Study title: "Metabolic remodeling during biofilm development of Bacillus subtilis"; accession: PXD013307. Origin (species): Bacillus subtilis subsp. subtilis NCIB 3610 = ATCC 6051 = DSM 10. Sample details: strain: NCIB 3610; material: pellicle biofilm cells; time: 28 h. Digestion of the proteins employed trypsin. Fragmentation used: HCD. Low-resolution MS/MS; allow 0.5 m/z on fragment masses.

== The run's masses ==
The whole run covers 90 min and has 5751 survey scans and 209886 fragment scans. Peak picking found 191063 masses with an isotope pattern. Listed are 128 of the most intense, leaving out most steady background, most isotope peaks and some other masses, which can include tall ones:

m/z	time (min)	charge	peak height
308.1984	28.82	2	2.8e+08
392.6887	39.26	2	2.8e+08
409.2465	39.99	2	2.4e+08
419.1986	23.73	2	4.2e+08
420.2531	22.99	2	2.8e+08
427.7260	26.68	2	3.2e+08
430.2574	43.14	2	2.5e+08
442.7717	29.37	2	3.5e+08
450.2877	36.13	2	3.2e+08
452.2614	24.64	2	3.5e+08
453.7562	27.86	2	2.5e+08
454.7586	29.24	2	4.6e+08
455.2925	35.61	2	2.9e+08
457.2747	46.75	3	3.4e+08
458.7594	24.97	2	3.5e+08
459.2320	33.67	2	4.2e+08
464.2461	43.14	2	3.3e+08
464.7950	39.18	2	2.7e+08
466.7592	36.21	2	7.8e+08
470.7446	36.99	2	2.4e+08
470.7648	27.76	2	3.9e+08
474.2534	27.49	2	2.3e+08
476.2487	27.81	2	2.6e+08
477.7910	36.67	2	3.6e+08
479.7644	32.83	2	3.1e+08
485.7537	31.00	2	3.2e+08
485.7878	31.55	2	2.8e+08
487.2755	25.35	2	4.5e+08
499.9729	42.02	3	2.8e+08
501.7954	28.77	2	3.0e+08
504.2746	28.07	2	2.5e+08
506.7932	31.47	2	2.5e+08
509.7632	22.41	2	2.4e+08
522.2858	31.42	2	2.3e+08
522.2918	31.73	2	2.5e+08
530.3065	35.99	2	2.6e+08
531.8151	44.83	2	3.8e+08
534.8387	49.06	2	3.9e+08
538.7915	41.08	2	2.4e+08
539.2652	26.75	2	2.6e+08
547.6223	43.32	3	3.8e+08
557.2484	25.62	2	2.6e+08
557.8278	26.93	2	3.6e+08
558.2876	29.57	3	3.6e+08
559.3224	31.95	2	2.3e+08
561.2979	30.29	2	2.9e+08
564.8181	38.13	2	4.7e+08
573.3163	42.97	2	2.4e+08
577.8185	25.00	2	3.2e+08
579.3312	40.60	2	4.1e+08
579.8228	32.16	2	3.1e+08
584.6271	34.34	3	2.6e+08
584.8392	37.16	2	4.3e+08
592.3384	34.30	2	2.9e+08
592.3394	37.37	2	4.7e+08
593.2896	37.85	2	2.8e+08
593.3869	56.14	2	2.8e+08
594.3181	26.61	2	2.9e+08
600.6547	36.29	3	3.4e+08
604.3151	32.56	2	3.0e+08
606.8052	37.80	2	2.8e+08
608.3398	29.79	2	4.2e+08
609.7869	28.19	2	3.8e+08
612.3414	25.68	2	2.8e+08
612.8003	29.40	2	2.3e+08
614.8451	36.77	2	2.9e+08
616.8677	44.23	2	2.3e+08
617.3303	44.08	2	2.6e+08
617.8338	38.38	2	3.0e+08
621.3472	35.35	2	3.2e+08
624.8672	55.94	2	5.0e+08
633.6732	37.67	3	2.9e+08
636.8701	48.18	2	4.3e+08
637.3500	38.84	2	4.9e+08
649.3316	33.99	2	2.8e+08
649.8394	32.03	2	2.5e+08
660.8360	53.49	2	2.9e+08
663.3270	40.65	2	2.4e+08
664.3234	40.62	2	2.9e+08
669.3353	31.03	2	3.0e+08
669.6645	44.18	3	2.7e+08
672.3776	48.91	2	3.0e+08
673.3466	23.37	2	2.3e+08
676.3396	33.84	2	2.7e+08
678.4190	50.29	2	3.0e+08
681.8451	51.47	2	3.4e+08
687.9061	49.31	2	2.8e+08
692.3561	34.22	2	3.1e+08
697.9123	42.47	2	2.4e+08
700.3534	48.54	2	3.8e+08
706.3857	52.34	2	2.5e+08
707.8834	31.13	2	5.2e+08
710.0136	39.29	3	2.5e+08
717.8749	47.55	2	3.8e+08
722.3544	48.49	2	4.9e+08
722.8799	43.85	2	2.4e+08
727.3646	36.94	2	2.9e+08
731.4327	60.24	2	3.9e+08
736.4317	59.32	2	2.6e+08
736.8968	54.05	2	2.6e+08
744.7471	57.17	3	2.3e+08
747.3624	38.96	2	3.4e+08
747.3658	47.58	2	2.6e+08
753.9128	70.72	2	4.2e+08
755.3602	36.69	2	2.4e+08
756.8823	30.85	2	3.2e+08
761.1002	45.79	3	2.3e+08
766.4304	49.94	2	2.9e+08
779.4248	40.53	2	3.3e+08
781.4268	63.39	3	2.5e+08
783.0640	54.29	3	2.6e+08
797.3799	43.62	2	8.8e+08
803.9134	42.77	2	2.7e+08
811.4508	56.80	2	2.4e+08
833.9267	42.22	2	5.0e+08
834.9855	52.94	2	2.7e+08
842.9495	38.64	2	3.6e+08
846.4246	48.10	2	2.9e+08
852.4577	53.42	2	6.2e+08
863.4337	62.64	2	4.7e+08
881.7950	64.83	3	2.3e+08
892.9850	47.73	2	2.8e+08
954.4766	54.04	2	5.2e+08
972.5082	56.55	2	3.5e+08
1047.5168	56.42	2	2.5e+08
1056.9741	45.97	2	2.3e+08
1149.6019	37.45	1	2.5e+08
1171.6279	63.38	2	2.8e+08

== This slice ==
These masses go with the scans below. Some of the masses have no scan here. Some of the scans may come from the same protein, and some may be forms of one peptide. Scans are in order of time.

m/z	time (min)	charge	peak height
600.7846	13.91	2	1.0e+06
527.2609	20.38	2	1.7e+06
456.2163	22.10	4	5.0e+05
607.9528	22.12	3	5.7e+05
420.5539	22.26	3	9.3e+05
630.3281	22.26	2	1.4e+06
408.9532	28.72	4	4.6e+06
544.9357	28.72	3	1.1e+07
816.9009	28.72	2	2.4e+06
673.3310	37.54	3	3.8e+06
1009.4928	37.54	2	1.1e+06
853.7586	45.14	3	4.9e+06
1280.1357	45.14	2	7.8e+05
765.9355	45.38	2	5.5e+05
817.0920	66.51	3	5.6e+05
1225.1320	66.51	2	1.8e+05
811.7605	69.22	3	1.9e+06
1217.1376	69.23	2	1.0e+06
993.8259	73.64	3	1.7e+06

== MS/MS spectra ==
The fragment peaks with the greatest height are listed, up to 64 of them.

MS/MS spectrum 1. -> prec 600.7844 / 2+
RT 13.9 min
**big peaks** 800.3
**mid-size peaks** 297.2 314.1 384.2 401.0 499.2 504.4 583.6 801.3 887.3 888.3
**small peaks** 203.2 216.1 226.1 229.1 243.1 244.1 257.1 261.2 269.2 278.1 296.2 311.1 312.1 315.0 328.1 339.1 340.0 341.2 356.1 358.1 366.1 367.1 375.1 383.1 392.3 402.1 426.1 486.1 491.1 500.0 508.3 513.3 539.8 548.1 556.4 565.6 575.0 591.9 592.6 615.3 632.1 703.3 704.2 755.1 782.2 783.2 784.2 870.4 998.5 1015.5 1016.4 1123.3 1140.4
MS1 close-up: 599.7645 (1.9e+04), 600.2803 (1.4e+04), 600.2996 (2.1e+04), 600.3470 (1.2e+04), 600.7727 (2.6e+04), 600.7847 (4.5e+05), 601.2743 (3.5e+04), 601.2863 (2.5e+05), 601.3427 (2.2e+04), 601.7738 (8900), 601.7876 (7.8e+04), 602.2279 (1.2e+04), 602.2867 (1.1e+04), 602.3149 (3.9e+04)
Ion assignments: {"261.2": "y(2)", "375.1": "y(3)", "504.4": "y(4)", "632.1": "y(5)", "703.3": "y(6)", "800.3": "y(7)", "887.3": "y(8)", "1015.5": "y(9)", "508.3": "y(9)^2", "314.1": "b(3)", "401.0": "b(4)", "243.1": "y(2)-H2O", "358.1": "y(3)-NH3", "486.1": "y(4)-H2O", "615.3": "y(5)-NH3", "783.2": "y(7)-NH3", "870.4": "y(8)-NH3", "499.2": "y(9)-H2O^2", "296.2": "b(3)-H2O", "297.2": "b(3)-NH3", "383.1": "b(4)-H2O", "384.2": "b(4)-NH3", "402.1": "b(4) isotope", "704.2": "y(6) isotope", "784.2": "y(7)-NH3 isotope", "801.3": "y(7) isotope", "888.3": "y(8) isotope", "1016.4": "y(9) isotope"}
Ranked matches:
1. ANQSPAQENNK - 99%

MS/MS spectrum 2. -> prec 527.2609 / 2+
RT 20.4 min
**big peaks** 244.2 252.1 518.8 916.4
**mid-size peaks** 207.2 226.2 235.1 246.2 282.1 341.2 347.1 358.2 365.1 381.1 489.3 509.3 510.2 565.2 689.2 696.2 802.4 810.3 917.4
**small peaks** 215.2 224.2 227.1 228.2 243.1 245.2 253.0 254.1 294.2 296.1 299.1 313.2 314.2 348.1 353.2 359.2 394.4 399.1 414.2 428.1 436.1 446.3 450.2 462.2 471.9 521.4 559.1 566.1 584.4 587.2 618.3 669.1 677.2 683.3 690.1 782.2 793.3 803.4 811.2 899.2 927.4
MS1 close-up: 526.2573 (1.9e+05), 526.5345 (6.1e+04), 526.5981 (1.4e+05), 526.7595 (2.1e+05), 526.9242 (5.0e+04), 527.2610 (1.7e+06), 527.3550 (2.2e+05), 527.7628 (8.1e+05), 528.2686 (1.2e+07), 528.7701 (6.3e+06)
Ion assignments: {"244.2": "y(2)", "358.2": "y(3)", "489.3": "y(4)", "618.3": "y(5)", "689.2": "y(6)", "802.4": "y(7)", "916.4": "y(8)", "252.1": "b(2)", "365.1": "b(3)", "436.1": "b(4)", "565.2": "b(5)", "696.2": "b(6)", "810.3": "b(7)", "235.1": "b(2)-NH3", "347.1": "b(3)-H2O", "793.3": "b(7)-NH3", "782.2": "a(7)", "566.1": "b(5) isotope", "690.1": "y(6) isotope", "803.4": "y(7) isotope", "811.2": "b(7) isotope", "917.4": "y(8) isotope"}
Ranked matches:
1. HNLAEMNPK - 99%

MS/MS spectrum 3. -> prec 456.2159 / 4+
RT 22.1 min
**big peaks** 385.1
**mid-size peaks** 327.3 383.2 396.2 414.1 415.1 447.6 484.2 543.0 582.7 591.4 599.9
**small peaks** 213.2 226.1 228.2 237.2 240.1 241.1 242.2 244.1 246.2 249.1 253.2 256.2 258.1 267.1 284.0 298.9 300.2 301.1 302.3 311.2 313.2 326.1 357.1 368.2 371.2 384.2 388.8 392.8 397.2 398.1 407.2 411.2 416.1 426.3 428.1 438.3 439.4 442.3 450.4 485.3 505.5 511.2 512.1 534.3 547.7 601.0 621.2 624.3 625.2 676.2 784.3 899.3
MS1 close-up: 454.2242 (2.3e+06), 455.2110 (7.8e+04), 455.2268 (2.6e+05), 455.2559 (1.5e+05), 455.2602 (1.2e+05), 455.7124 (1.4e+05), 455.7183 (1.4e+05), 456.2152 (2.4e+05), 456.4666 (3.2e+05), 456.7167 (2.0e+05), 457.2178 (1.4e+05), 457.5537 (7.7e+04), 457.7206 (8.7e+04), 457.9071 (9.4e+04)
Ion assignments: {"246.2": "y(2)", "383.2": "y(3)", "484.2": "y(4)", "621.2": "y(5)", "311.2": "y(5)^2", "784.3": "y(6)", "392.8": "y(6)^2", "899.3": "y(7)", "450.4": "y(7)^2", "543.0": "y(9)^2", "599.9": "y(10)^2", "267.1": "b(2)", "414.1": "b(3)", "511.2": "b(4)", "624.3": "b(5)", "228.2": "y(2)-H2O", "249.1": "b(2)-H2O", "396.2": "b(3)-H2O", "384.2": "y(3) isotope", "397.2": "b(3)-H2O isotope", "415.1": "b(3) isotope", "485.3": "y(4) isotope", "512.1": "b(4) isotope"}
Ranked matches:
1. HEFPINGQDYHTHAR - 99%

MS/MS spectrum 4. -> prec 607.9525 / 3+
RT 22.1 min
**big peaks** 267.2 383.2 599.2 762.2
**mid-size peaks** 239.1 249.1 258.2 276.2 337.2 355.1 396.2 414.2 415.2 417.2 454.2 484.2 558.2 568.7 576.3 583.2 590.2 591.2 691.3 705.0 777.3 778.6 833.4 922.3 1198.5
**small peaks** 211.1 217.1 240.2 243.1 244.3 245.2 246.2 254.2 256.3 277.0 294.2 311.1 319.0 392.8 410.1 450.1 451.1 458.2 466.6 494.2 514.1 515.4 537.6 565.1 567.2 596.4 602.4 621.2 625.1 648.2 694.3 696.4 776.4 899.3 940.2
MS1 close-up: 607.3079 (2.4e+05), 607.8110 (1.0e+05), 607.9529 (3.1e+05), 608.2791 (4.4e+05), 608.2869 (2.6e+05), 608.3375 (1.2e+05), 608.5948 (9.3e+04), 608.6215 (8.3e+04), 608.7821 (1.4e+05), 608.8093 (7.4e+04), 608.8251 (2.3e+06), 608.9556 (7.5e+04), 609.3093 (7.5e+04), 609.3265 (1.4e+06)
Same neutral mass as scan 3, at another charge and at about the same time. Shared peaks include that scan's y(2), y(3), y(4), y(5), y(5)^2, y(6)^2, y(7) and y(7)^2.
Ion assignments: {"246.2": "y(2)", "383.2": "y(3)", "484.2": "y(4)", "621.2": "y(5)", "311.1": "y(5)^2", "392.8": "y(6)^2", "899.3": "y(7)", "450.1": "y(7)^2", "514.1": "y(8)^2", "1198.5": "y(10)", "705.0": "y(12)^2", "778.6": "y(13)^2", "267.2": "b(2)", "414.2": "b(3)", "256.3": "b(4)^2", "249.1": "b(2)-H2O", "396.2": "b(3)-H2O", "239.1": "a(2)"}
Ranked matches:
1. HEFPINGQDYHTHAR - 99%

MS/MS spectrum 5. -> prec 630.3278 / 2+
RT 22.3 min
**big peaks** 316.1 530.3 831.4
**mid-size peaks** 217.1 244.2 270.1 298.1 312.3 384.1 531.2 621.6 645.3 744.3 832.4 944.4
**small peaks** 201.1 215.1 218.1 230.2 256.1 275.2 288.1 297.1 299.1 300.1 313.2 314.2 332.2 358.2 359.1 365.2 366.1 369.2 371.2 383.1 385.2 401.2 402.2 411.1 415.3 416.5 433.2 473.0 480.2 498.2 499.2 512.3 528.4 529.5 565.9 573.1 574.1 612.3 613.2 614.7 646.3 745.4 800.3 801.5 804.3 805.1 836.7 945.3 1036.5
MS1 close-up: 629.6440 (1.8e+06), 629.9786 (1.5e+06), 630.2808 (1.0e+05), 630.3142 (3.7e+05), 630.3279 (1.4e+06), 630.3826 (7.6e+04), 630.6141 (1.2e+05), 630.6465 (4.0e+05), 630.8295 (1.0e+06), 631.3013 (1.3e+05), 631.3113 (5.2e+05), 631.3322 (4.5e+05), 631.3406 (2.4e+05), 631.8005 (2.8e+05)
Ion assignments: {"275.2": "y(2)", "332.2": "y(3)", "433.2": "y(4)", "530.3": "y(5)", "645.3": "y(6)", "744.3": "y(7)", "831.4": "y(8)", "416.5": "y(8)^2", "944.4": "y(9)", "316.1": "b(3)", "298.1": "b(3)-H2O", "411.1": "b(4)-H2O", "498.2": "b(5)-H2O", "288.1": "a(3)", "401.2": "a(4)", "621.6": "prec-H2O^2", "531.2": "y(5) isotope", "646.3": "y(6) isotope", "745.4": "y(7) isotope", "832.4": "y(8) isotope", "945.3": "y(9) isotope"}
Ranked matches:
1. EGEISVDPTGKK - 99%

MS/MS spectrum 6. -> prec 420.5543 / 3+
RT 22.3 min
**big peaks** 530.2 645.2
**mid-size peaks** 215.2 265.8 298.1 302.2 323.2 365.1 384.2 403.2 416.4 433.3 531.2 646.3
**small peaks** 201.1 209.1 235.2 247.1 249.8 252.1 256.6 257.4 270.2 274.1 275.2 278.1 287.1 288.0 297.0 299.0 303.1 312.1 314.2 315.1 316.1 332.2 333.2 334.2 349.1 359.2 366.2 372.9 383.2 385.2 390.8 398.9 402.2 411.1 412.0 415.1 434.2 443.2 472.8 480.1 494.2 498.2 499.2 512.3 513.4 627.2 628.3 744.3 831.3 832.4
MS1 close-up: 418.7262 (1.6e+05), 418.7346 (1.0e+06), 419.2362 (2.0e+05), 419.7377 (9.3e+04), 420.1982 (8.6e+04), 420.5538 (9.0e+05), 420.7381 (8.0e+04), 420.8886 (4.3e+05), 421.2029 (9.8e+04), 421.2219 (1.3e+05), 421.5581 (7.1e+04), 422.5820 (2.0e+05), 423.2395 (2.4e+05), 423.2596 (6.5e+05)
The same neutral mass as scan 5, in a different charge state and at about the same time. Recurring here: that scan's y(2), y(3), y(4), y(5), y(6), y(7), y(8) and y(8)^2.
Ion assignments: {"275.2": "y(2)", "332.2": "y(3)", "433.3": "y(4)", "530.2": "y(5)", "265.8": "y(5)^2", "645.2": "y(6)", "323.2": "y(6)^2", "744.3": "y(7)", "372.9": "y(7)^2", "831.3": "y(8)", "416.4": "y(8)^2", "472.8": "y(9)^2", "316.1": "b(3)", "298.1": "b(3)-H2O", "411.1": "b(4)-H2O", "498.2": "b(5)-H2O", "434.2": "y(4) isotope", "531.2": "y(5) isotope", "646.3": "y(6) isotope", "832.4": "y(8) isotope"}
Ranked matches:
1. EGEISVDPTGKK - 99%

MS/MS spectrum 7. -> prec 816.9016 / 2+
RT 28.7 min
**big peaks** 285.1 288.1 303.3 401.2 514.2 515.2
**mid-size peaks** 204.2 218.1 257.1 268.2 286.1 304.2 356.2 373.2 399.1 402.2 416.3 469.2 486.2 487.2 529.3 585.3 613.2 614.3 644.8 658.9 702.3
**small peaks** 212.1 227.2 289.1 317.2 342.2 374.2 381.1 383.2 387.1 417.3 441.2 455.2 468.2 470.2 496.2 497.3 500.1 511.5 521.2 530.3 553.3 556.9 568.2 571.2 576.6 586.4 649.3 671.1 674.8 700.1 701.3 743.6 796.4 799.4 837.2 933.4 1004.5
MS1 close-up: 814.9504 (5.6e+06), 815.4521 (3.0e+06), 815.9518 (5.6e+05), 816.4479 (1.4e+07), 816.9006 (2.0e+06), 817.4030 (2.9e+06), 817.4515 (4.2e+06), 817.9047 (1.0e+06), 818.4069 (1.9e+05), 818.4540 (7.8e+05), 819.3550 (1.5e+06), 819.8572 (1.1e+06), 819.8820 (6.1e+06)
Ion assignments: {"218.1": "y(2)", "317.2": "y(3)", "521.2": "y(5)", "649.3": "y(6)", "796.4": "y(7)", "933.4": "y(8)", "1004.5": "y(9)", "553.3": "y(10)^2", "674.8": "y(12)^2", "743.6": "y(13)^2", "285.1": "b(2)", "399.1": "b(3)", "837.2": "b(7)", "585.3": "b(10)^2", "381.1": "b(3)-H2O", "257.1": "a(2)", "500.1": "a(4)"}
Ranked matches:
1. FHNETAHFQGFVAK - 99%

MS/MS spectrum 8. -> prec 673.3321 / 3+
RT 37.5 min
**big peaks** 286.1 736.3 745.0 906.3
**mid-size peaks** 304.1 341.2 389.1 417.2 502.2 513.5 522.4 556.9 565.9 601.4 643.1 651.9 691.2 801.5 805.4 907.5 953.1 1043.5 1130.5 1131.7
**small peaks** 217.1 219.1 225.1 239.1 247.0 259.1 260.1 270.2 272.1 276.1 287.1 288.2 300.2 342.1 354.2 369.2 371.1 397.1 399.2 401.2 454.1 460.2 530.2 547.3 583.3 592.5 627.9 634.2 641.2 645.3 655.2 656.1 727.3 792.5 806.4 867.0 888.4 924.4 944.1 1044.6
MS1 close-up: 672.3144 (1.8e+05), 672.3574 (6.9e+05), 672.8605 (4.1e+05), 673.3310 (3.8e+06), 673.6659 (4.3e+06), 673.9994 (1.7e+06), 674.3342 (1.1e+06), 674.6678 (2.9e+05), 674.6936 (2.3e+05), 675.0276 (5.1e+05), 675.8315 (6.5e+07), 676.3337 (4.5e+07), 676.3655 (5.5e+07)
Ion assignments: {"276.1": "y(2)", "389.1": "y(3)", "460.2": "y(4)", "547.3": "y(5)", "634.2": "y(6)", "691.2": "y(7)", "805.4": "y(8)", "906.3": "y(9)", "454.1": "y(9)^2", "1043.5": "y(10)", "522.4": "y(10)^2", "1130.5": "y(11)", "565.9": "y(11)^2", "601.4": "y(12)^2", "401.2": "y(12)^3", "651.9": "y(13)^2", "745.0": "y(14)^2", "801.5": "y(15)^2", "867.0": "y(16)^2", "924.4": "y(17)^2", "953.1": "y(18)^2", "286.1": "b(3)", "417.2": "b(4)", "530.2": "b(5)", "888.4": "b(8)", "736.3": "b(14)^2", "259.1": "y(2)-NH3", "371.1": "y(3)-H2O", "792.5": "y(15)-H2O^2", "727.3": "b(14)-H2O^2", "502.2": "a(5)", "556.9": "b(10)^2 or y(11)-H2O^2", "806.4": "y(8) isotope", "907.5": "y(9) isotope", "1044.6": "y(10) isotope"}
Ranked matches:
1. IGDMIWTASHTNGSSAITR - 99%

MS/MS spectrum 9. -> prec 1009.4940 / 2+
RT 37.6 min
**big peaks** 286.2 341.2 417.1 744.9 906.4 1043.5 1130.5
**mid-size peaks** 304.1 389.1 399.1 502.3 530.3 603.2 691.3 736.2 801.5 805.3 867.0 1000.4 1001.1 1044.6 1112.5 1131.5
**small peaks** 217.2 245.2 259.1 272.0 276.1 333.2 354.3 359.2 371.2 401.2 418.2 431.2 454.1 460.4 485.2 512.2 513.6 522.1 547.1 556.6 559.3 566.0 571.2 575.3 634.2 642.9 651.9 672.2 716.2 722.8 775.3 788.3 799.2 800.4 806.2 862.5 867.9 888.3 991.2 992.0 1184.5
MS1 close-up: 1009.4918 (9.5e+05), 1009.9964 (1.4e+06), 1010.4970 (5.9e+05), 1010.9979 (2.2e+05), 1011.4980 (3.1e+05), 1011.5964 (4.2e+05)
Same neutral mass as scan 8, at another charge and at about the same time. Shared peaks include scan 8's y(9), y(10), y(10)^2, y(11), y(13)^2, y(14)^2, y(15)^2 and y(16)^2.
Ion assignments: {"276.1": "y(2)", "389.1": "y(3)", "460.4": "y(4)", "547.1": "y(5)", "634.2": "y(6)", "691.3": "y(7)", "805.3": "y(8)", "906.4": "y(9)", "1043.5": "y(10)", "522.1": "y(10)^2", "1130.5": "y(11)", "651.9": "y(13)^2", "744.9": "y(14)^2", "801.5": "y(15)^2", "867.0": "y(16)^2", "286.2": "b(3)", "417.1": "b(4)", "530.3": "b(5)", "716.2": "b(6)", "888.3": "b(8)", "1112.5": "b(10)", "259.1": "y(2)-NH3", "371.2": "y(3)-H2O", "788.3": "y(8)-NH3", "1184.5": "y(12)-NH3", "642.9": "y(13)-H2O^2", "399.1": "b(4)-H2O", "512.2": "b(5)-H2O", "1000.4": "prec-H2O^2", "418.2": "b(4) isotope", "806.2": "y(8) isotope", "1044.6": "y(10) isotope", "1131.5": "y(11) isotope"}
Ranked matches:
1. IGDMIWTASHTNGSSAITR - 99%

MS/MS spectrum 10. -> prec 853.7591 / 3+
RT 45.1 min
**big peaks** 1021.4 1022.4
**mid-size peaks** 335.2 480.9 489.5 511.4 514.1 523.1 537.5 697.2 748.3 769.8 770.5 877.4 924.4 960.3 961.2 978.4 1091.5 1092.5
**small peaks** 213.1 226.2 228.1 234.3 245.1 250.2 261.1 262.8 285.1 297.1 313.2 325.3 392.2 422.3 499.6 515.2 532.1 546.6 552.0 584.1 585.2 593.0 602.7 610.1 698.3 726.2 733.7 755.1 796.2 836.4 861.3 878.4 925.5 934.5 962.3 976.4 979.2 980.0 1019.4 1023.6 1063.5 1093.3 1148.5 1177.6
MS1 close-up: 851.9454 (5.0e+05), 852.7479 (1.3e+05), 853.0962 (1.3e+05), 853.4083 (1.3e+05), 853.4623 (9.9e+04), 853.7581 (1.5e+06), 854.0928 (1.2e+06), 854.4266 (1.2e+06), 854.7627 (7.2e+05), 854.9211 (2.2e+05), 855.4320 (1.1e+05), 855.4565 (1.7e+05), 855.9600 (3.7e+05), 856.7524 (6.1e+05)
Ion assignments: {"335.2": "y(3)", "523.1": "y(5)", "610.1": "y(6)", "697.2": "y(7)", "796.2": "y(8)", "924.4": "y(10)", "1021.4": "y(11)", "511.4": "y(11)^2", "593.0": "y(12)^2", "514.1": "b(4)", "585.2": "b(5)", "748.3": "b(6)", "877.4": "b(7)", "978.4": "b(8)", "1091.5": "b(9)", "769.8": "b(13)^2", "960.3": "b(8)-H2O", "1063.5": "a(9)", "698.3": "y(7) isotope", "979.2": "b(8) isotope", "1022.4": "y(11) isotope", "1092.5": "b(9) isotope"}
Ranked matches:
1. RLEDAYETLLGNYPAGVSSTSTSK - 99%

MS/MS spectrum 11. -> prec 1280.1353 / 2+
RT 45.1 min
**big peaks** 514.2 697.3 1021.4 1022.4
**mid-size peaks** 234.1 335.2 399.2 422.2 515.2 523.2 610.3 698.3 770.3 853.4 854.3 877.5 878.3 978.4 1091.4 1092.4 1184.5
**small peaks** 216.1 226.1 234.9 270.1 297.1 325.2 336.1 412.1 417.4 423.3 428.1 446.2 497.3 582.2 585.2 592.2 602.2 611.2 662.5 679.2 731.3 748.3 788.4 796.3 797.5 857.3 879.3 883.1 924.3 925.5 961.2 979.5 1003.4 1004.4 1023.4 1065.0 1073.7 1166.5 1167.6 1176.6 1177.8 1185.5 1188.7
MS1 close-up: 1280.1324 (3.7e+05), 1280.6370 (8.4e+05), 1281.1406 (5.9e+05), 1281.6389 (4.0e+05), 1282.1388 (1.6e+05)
The same neutral mass as scan 10, in a different charge state and at about the same time. Shared peaks include scan 10's b(9), y(3), y(5), y(6), y(7), y(8), y(10) and y(11).
Ion assignments: {"234.1": "y(2)", "335.2": "y(3)", "422.2": "y(4)", "523.2": "y(5)", "610.3": "y(6)", "697.3": "y(7)", "796.3": "y(8)", "853.4": "y(9)", "924.3": "y(10)", "1021.4": "y(11)", "1184.5": "y(12)", "270.1": "b(2)", "399.2": "b(3)", "514.2": "b(4)", "585.2": "b(5)", "748.3": "b(6)", "877.5": "b(7)", "978.4": "b(8)", "1091.4": "b(9)", "216.1": "y(2)-H2O", "592.2": "y(6)-H2O", "1003.4": "y(11)-H2O", "1166.5": "y(12)-H2O", "497.3": "b(4)-NH3", "731.3": "b(6)-NH3", "1176.6": "a(10)", "423.3": "y(4) isotope", "515.2": "b(4) isotope", "611.2": "y(6) isotope", "698.3": "y(7) isotope", "854.3": "y(9) isotope", "979.5": "b(8) isotope", "1022.4": "y(11) isotope", "1092.4": "b(9) isotope", "1185.5": "y(12) isotope"}
Ranked matches:
1. RLEDAYETLLGNYPAGVSSTSTSK - 99%

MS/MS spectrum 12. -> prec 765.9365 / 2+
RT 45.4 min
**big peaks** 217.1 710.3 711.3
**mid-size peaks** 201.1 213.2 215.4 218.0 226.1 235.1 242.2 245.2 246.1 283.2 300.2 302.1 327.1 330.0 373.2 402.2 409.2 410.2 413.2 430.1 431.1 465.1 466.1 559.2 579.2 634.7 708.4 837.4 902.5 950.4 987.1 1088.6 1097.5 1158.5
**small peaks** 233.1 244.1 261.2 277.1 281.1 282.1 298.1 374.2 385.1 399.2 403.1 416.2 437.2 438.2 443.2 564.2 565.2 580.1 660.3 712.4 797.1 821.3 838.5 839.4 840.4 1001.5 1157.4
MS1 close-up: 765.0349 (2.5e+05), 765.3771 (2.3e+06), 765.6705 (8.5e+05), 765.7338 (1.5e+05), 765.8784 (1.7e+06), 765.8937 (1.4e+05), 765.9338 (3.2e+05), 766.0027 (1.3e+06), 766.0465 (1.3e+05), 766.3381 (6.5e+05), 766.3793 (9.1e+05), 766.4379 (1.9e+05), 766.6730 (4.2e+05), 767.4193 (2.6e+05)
Ion assignments: none
Ranked matches: no reliable match

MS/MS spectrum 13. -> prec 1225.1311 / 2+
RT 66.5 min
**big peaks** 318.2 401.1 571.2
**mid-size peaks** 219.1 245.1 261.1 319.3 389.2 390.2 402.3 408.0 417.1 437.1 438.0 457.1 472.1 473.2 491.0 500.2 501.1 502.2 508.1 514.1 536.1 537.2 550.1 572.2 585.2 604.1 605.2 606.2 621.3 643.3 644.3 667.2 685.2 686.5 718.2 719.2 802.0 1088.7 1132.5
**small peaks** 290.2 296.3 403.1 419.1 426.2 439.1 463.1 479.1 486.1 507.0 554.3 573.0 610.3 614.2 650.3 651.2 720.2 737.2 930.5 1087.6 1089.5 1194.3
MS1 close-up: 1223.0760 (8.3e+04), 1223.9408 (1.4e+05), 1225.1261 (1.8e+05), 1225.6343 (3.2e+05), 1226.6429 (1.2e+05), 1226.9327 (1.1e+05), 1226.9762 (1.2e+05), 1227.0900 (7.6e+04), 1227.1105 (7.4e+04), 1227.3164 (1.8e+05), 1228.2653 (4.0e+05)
Ion assignments: {"401.1": "y(3)", "514.1": "y(4)", "643.3": "y(5)", "1087.6": "y(9)", "219.1": "b(2)", "318.2": "b(3)", "389.2": "b(4)", "536.1": "b(5)", "1132.5": "b(11)", "718.2": "b(7)-H2O", "290.2": "a(3)", "508.1": "a(5)", "621.3": "a(6)", "402.3": "y(3) isotope"}
Ranked matches:
1. M(ox)AVAFISIPSVDDSELDELIIR - 90%

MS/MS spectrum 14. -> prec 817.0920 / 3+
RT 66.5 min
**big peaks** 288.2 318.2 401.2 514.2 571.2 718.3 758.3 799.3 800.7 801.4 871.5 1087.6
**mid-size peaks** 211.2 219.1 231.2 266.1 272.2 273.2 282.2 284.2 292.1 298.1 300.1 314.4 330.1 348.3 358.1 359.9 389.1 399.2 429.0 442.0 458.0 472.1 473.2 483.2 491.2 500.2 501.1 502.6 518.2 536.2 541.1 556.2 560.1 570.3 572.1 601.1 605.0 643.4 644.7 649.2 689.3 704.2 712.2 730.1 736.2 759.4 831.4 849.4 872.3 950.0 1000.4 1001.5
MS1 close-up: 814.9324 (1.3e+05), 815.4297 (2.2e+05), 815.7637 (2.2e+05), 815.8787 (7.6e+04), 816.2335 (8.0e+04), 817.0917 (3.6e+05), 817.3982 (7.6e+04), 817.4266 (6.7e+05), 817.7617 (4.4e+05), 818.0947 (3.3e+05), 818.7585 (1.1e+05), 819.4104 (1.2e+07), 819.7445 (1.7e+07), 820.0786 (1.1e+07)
The same neutral mass as scan 13, at another charge and at about the same time. The peaks in common include that scan's b(2), b(3), b(4), b(5), y(3), y(4), y(5) and y(9).
Ion assignments: {"288.2": "y(2)", "401.2": "y(3)", "514.2": "y(4)", "643.4": "y(5)", "758.3": "y(6)", "871.5": "y(7)", "1000.4": "y(8)", "1087.6": "y(9)", "801.4": "y(14)^2", "219.1": "b(2)", "318.2": "b(3)", "389.1": "b(4)", "536.2": "b(5)", "649.2": "b(6)", "736.2": "b(7)", "849.4": "b(8)", "300.1": "b(3)-H2O", "518.2": "b(5)-H2O", "759.4": "y(6) isotope"}
Ranked matches:
1. M(ox)AVAFISIPSVDDSELDELIIR - 99%

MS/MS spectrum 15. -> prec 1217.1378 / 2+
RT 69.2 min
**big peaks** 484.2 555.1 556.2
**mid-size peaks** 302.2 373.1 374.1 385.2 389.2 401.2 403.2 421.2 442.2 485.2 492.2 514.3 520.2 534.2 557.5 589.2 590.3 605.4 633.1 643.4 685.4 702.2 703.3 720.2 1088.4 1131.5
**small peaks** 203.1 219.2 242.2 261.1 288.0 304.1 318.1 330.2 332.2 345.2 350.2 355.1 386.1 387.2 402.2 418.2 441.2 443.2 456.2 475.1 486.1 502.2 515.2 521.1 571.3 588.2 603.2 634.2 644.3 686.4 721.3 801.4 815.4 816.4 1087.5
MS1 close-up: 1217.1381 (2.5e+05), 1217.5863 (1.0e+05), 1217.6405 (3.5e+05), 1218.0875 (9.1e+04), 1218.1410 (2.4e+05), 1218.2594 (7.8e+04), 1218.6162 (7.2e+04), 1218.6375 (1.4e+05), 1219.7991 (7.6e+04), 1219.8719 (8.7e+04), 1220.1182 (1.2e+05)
Relative to scan 13, this peptide measures about 15.99 Da lighter. Recurring here: that scan's y(3), y(4), y(5) and y(9). Shifted by that mass: that scan's b(2) to 203.1, b(3) to 302.2, b(4) to 373.1, b(5) to 520.2.
Ion assignments: {"288.0": "y(2)", "401.2": "y(3)", "514.3": "y(4)", "643.4": "y(5)", "1087.5": "y(9)", "203.1": "b(2)", "302.2": "b(3)", "373.1": "b(4)", "520.2": "b(5)", "720.2": "b(7)", "355.1": "b(4)-H2O", "502.2": "b(5)-H2O", "815.4": "b(8)-H2O", "345.2": "a(4)", "492.2": "a(5)", "402.2": "y(3) isotope", "521.1": "b(5) isotope", "644.3": "y(5) isotope", "721.3": "b(7) isotope"}
Ranked matches:
1. MAVAFISIPSVDDSELDELIIR - 99%

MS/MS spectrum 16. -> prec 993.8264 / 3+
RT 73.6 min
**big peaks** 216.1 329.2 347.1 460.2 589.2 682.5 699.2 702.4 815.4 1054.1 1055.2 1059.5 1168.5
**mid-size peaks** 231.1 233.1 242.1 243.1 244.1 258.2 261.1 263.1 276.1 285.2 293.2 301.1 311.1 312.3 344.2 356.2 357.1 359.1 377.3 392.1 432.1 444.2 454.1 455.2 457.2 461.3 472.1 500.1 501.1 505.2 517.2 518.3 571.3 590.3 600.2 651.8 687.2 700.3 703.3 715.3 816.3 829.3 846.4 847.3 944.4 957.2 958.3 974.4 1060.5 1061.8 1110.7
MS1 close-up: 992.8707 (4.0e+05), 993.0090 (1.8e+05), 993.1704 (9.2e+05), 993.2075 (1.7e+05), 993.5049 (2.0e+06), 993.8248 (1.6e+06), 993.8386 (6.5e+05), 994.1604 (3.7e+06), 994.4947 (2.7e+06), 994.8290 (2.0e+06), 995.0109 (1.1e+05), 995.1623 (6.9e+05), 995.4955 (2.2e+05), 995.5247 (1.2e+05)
Ion assignments: {"276.1": "y(2)", "347.1": "y(3)", "460.2": "y(4)", "589.2": "y(5)", "702.4": "y(6)", "815.4": "y(7)", "944.4": "y(8)", "1059.5": "y(9)", "216.1": "b(2)", "329.2": "b(3)", "457.2": "b(4)", "571.3": "b(5)", "699.2": "b(6)", "846.4": "b(7)", "974.4": "b(8)", "311.1": "b(3)-H2O", "829.3": "b(7)-NH3", "301.1": "a(3)", "461.3": "y(4) isotope", "590.3": "y(5) isotope", "700.3": "b(6) isotope", "703.3": "y(6) isotope", "816.3": "y(7) isotope", "847.3": "b(7) isotope", "1060.5": "y(9) isotope"}
Ranked matches:
1. NTLQNQFQSQIDDQIFDELLELAEK - 99%

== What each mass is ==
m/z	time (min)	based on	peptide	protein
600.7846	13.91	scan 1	ANQSPAQENNK	ydiR
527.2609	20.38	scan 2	HNLAEMNPK	yomK
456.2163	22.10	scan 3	HEFPINGQDYHTHAR	yomK
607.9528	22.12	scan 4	HEFPINGQDYHTHAR	yomK
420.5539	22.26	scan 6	EGEISVDPTGKK	ylxR
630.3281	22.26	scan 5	EGEISVDPTGKK	ylxR
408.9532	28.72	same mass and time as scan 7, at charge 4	FHNETAHFQGFVAK	ycnE
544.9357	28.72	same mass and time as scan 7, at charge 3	FHNETAHFQGFVAK	ycnE
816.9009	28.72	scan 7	FHNETAHFQGFVAK	ycnE
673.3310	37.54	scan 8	IGDMIWTASHTNGSSAITR	ydiR
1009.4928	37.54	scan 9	IGDMIWTASHTNGSSAITR	ydiR
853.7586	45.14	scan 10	RLEDAYETLLGNYPAGVSSTSTSK	ydiR
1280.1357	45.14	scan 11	RLEDAYETLLGNYPAGVSSTSTSK	ydiR
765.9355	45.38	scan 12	unlabelled	-
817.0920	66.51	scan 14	M(ox)AVAFISIPSVDDSELDELIIR	ydiR
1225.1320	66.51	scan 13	M(ox)AVAFISIPSVDDSELDELIIR	ydiR
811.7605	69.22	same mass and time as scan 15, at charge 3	MAVAFISIPSVDDSELDELIIR	ydiR
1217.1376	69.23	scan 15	MAVAFISIPSVDDSELDELIIR	ydiR
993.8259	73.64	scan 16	NTLQNQFQSQIDDQIFDELLELAEK	ylxR

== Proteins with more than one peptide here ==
- Scans 1, 8, 9, 10, 11, 13, 14 and 15: 4 peptides of Type II restriction enzyme BsuMI component YdiR (ydiR, O35025). These scans cover residues 6-29, 76-97, 167-177 and 215-233 of its 313 residues.
- Scans 2, 3 and 4: 2 peptides of SPbeta prophage-derived uncharacterized protein YomK (yomK, O31974). These scans cover residues 9-17 and 25-39 of its 148 residues.
- Scans 5, 6 and 16: 2 peptides of Uncharacterized protein YlxR (ylxR, P32728). These scans cover residues 32-43 and 64-88 of its 91 residues.